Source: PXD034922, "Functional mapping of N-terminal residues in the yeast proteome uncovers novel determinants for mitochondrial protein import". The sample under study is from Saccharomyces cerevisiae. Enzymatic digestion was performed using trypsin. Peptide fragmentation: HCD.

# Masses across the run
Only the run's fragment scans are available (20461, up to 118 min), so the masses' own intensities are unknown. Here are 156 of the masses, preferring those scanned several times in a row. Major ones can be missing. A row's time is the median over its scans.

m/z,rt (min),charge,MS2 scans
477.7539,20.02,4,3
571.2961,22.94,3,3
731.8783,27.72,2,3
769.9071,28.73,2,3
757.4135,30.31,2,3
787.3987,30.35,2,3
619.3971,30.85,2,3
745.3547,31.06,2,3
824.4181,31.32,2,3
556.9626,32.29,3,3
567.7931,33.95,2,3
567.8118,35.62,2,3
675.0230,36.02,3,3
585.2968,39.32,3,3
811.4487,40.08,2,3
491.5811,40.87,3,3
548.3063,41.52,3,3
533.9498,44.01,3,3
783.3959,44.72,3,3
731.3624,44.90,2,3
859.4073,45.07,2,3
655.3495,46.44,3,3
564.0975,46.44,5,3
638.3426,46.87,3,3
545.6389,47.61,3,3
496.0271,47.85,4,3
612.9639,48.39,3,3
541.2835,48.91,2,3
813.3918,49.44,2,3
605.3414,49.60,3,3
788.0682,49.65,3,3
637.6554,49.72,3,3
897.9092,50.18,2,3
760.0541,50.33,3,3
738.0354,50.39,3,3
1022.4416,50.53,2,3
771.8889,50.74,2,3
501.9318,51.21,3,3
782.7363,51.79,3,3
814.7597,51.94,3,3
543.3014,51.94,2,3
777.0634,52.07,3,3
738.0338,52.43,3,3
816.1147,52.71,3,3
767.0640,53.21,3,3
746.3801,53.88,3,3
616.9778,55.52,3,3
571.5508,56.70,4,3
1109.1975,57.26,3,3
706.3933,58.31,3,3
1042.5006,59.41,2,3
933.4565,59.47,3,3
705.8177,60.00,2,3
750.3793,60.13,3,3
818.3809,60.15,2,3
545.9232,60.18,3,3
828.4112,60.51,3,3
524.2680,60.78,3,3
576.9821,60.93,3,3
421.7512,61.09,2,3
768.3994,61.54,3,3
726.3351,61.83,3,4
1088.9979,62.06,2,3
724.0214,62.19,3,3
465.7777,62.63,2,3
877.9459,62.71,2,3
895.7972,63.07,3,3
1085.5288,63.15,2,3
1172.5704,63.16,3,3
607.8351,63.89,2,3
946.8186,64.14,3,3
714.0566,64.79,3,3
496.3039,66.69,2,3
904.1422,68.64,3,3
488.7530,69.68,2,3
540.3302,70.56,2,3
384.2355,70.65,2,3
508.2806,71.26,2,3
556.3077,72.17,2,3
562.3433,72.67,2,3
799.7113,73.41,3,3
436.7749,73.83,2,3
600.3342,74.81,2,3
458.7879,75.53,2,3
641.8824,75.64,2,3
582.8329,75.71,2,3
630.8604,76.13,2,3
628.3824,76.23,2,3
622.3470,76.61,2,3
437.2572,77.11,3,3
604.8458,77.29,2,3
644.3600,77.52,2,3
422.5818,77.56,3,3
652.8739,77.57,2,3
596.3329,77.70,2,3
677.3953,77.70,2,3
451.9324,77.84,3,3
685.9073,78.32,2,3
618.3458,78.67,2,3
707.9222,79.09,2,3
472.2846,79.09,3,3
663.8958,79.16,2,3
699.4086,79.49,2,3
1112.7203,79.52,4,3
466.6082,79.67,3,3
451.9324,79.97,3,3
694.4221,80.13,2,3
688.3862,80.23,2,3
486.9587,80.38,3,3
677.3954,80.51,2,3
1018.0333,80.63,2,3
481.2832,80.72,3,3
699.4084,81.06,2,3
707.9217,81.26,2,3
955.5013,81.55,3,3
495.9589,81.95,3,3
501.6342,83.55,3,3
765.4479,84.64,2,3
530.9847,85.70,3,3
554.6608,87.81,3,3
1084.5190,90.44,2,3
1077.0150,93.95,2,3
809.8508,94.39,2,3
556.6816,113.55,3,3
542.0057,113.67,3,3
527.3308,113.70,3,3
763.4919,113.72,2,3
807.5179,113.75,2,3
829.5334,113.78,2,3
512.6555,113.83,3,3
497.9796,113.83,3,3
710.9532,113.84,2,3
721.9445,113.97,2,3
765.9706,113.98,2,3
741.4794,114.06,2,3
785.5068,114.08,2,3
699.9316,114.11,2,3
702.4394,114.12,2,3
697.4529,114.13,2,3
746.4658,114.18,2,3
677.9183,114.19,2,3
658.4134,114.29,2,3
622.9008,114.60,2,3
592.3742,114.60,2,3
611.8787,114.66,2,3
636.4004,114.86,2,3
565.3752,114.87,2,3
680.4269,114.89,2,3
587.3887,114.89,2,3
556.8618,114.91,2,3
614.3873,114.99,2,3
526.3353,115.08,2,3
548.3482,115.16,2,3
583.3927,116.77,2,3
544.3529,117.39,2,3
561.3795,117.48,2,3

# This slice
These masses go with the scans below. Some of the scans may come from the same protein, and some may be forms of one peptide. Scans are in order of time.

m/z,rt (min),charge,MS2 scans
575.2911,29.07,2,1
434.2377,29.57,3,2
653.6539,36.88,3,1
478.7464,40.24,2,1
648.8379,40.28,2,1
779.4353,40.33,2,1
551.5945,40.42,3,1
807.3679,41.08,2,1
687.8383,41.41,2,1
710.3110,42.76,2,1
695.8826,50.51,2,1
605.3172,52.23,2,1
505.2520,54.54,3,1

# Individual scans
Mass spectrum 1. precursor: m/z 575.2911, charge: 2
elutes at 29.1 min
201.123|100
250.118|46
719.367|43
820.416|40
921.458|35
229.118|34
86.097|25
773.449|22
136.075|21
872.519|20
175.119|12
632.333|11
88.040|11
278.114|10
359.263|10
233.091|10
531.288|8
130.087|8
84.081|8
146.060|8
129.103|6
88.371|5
Top hit: DLTTSTLQDR, probability 99%
Ion assignments: 86.10 is immonium L/I | 88.04 is a1+ | 175.12 is y1+ | 201.12 is a2+ | 229.12 is b2+ | 531.29 is y4+ | 632.33 is y5+ | 719.37 is y6+ | 820.42 is y7+ | 921.46 is y8+

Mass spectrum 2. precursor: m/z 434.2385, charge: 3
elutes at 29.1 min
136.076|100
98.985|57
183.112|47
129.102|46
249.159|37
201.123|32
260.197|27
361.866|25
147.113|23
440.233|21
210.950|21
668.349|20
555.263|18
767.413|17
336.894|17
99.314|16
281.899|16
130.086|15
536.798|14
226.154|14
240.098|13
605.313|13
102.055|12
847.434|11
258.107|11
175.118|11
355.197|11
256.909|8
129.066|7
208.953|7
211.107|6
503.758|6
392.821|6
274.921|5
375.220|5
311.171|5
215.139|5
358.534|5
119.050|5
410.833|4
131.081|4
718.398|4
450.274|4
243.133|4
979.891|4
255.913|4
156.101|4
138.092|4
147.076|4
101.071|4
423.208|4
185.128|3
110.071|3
Top hit: EVPKELTEDLK, probability 99%
Ion assignments: 102.06 is a1+ | 129.10 is y1-H2O+ | 130.09 is y1-NH3+ | 147.11 is y1+ | 201.12 is a2+ | 211.11 is b2-H2O+ | 260.20 is y2+ | 355.20 is internal PKE | 375.22 is y3+ | 536.80 is y9++ | 605.31 is y5+ | 718.40 is y6+ | 847.43 is y7+

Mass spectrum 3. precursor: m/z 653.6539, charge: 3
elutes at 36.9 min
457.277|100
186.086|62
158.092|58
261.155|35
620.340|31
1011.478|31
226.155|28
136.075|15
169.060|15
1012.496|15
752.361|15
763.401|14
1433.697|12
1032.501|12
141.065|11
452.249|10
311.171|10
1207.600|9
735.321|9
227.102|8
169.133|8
Top hit: NADPKPEPVDEFYPVNK, probability 90%
Ion assignments: 136.08 is immonium Y | 158.09 is a2+ | 169.06 is b2-NH3+ | 186.09 is b2+ | 226.16 is internal PK | 227.10 is internal PE | 261.16 is y2+ | 311.17 is internal PVN | 452.25 is internal PKPE | 457.28 is y4+ | 620.34 is y5+ | 752.36 is b7+ | 1011.48 is y8+ | 1207.60 is y10+ | 1433.70 is y12+

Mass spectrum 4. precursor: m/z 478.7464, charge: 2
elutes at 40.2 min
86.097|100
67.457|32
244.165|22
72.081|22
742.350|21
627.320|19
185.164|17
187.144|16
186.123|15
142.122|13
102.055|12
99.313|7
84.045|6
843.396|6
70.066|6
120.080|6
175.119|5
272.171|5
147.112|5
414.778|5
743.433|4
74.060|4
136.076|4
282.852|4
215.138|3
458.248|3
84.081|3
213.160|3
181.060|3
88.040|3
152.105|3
Top hit: LTDFGFTR, probability 80%
Ion assignments: 74.06 is immonium T | 86.10 is immonium L/I | 88.04 is immonium D | 120.08 is immonium F | 175.12 is y1+ | 187.14 is a2+ | 215.14 is b2+ | 627.32 is y5+ | 742.35 is y6+ | 843.40 is y7+

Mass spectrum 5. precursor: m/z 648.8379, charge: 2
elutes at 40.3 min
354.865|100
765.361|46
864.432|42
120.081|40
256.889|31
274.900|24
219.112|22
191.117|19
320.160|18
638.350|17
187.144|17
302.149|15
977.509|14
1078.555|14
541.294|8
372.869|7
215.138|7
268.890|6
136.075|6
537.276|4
Top hit: FATLVNNNFTR, probability 99%
Ion assignments: 120.08 is immonium F | 187.14 is internal TL-CO | 191.12 is a2+ | 215.14 is internal TL | 219.11 is b2+ | 302.15 is b3-H2O+ | 320.16 is b3+ | 537.28 is y4+ | 765.36 is y6+ | 864.43 is y7+ | 977.51 is y8+ | 1078.56 is y9+

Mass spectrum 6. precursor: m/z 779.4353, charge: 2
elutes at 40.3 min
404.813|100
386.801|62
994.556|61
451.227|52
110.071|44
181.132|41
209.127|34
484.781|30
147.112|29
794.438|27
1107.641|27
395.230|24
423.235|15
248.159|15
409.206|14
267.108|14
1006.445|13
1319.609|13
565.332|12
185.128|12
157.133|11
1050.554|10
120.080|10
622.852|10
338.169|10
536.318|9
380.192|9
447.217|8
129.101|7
Top hit: ALEHITVTQGIFTK, probability 99%
Ion assignments: 110.07 is immonium H | 120.08 is immonium F | 129.10 is y1-H2O+ | 147.11 is y1+ | 157.13 is a2+ | 185.13 is b2+ | 248.16 is y2+ | 267.11 is internal EH | 380.19 is internal LEH | 395.23 is y3+ | 423.24 is a4+ | 451.23 is b4+ | 565.33 is y5+ | 622.85 is y11++ | 794.44 is y7+ | 994.56 is y9+ | 1050.55 is b10+ | 1107.64 is y10+

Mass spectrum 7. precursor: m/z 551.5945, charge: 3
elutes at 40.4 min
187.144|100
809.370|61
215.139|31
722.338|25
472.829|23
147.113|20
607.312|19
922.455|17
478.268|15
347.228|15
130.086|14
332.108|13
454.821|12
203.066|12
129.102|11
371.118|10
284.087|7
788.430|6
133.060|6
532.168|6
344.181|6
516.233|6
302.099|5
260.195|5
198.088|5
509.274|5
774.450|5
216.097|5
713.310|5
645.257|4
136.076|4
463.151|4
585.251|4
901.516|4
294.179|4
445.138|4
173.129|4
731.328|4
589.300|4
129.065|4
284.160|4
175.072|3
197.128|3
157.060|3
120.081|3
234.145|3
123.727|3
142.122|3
Top hit: TIEGDSQLSDEMSIK, probability 99%
Ion assignments: 129.10 is y1-H2O+ | 130.09 is y1-NH3+ | 147.11 is y1+ | 175.07 is internal DS-CO | 187.14 is a2+ | 197.13 is b2-H2O+ | 198.09 is internal SQ-H2O | 203.07 is internal DS | 215.14 is b2+ | 216.10 is internal SQ | 260.20 is y2+ | 284.09 is internal EGD-H2O | 302.10 is internal EGD | 332.11 is internal SDE | 344.18 is b3+ | 347.23 is y3+ | 463.15 is internal SDEM | 478.27 is y4+ | 516.23 is b5+ | 585.25 is b6-H2O+ | 589.30 is y5-H2O+ | 607.31 is y5+ | 713.31 is b7-H2O+ | 722.34 is y6+ | 809.37 is y7+ | 922.46 is y8+

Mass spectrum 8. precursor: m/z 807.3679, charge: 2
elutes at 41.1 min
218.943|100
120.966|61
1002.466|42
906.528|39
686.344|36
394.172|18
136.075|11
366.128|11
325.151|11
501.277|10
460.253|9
Top hit: YSDFVAMNPESPTR, probability 90%
Ion assignments: 136.08 is immonium Y | 366.13 is b3+ | 460.25 is y4+ | 686.34 is y6+ | 1002.47 is y9+

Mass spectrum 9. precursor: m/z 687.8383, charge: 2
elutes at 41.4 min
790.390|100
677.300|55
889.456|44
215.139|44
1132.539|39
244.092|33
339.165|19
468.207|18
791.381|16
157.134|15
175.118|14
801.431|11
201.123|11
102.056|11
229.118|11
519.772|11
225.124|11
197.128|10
Top hit: ELNEVINQMER, probability 99%
Ion assignments: 102.06 is a1+ | 175.12 is y1+ | 201.12 is internal EV-CO | 215.14 is a2+ | 225.12 is b2-H2O+ | 229.12 is internal EV | 244.09 is internal NE | 339.17 is b3-H2O+ | 468.21 is b4-H2O+ | 677.30 is y5+ | 790.39 is y6+ | 889.46 is y7+ | 1132.54 is y9+

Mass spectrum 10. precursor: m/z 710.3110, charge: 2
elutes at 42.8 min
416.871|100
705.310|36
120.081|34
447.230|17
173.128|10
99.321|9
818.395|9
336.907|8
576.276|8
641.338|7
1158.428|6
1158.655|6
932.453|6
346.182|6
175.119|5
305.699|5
Top hit: [Gln->pyro-Glu]-QNFDNIEETGNR, probability 99%
Ion assignments: 120.08 is immonium F | 175.12 is y1+ | 346.18 is y3+ | 447.23 is y4+ | 576.28 is y5+ | 705.31 is y6+ | 818.40 is y7+ | 932.45 is y8+

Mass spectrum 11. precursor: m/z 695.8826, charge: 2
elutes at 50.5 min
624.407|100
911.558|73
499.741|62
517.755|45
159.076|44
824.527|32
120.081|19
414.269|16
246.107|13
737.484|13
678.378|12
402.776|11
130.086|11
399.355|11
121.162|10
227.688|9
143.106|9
Top hit: TGSSFSSLPLGPIK, probability 99%
Ion assignments: 120.08 is immonium F | 130.09 is y1-NH3+ | 159.08 is b2+ | 246.11 is b3+ | 414.27 is y4+ | 624.41 is y6+ | 737.48 is y7+ | 824.53 is y8+ | 911.56 is y9+

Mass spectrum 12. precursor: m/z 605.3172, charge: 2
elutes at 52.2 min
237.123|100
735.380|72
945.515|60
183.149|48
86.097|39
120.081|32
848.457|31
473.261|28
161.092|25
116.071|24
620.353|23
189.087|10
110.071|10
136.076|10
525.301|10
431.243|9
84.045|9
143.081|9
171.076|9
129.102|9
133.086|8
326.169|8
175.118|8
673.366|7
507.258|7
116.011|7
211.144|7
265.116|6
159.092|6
Top hit: TYPLDINFAR, probability 99%
Ion assignments: 86.10 is immonium L/I | 120.08 is immonium F | 136.08 is immonium Y | 175.12 is y1+ | 183.15 is internal PL-CO | 211.14 is internal PL | 237.12 is a2+ | 265.12 is b2+ | 326.17 is internal PLD | 473.26 is y8++ | 507.26 is y4+ | 620.35 is y5+ | 735.38 is y6+ | 848.46 is y7+ | 945.52 is y8+

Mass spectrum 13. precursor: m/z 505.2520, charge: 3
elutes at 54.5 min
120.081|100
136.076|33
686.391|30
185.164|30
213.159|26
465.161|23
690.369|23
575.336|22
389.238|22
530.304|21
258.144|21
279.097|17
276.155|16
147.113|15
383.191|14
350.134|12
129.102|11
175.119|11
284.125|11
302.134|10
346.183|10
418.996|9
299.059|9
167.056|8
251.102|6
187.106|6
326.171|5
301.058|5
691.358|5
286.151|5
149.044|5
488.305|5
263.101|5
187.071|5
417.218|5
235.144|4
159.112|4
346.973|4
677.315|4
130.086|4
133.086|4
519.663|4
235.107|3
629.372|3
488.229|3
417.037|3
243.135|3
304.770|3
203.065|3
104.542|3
Top hit: IVYDADFDSVLEK, probability 99%
Ion assignments: 120.08 is immonium F | 129.10 is y1-H2O+ | 130.09 is y1-NH3+ | 136.08 is immonium Y | 147.11 is y1+ | 159.11 is internal SV-CO | 185.16 is a2+ | 187.07 is internal DA | 187.11 is internal SV | 203.07 is internal DS | 213.16 is b2+ | 235.11 is internal DF-CO | 243.14 is internal LE | 251.10 is internal YD-CO | 258.14 is y2-H2O+ | 263.10 is internal DF | 276.16 is y2+ | 279.10 is internal YD | 284.13 is internal DSV-H2O | 302.13 is internal DSV | 350.13 is internal YDA | 389.24 is y3+ | 465.16 is internal YDAD | 488.31 is y4+ | 575.34 is y5+ | 677.32 is b6+ | 690.37 is y6+

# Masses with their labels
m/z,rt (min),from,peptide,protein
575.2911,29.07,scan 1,DLTTSTLQDR,CLU1
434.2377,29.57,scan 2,EVPKELTEDLK,CLU1
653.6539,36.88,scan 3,NADPKPEPVDEFYPVNK,CLU1
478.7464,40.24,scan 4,LTDFGFTR (uncertain),"YPL150W, if the peptide is right"
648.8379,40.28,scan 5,FATLVNNNFTR,URB2
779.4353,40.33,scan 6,ALEHITVTQGIFTK,CLU1
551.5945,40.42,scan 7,TIEGDSQLSDEMSIK,CLU1
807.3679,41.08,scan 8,YSDFVAMNPESPTR,CLU1
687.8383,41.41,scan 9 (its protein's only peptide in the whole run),ELNEVINQMER,SMC3 (rests on one peptide)
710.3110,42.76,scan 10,[Gln->pyro-Glu]-QNFDNIEETGNR,CLU1
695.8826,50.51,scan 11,TGSSFSSLPLGPIK,CLU1
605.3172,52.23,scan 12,TYPLDINFAR,CLU1
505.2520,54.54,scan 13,IVYDADFDSVLEK,CLU1

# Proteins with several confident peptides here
- Scans 1, 2, 3, 6, 7, 8, 10, 11, 12 and 13: 10 peptides of Clustered mitochondria protein 1 (CLU1, Q03690). These scans cover residues 76-90, 141-154, 370-379, 406-419, 534-546, 588-609, 773-783, 854-870 and 1167-1180 of its 1277 residues.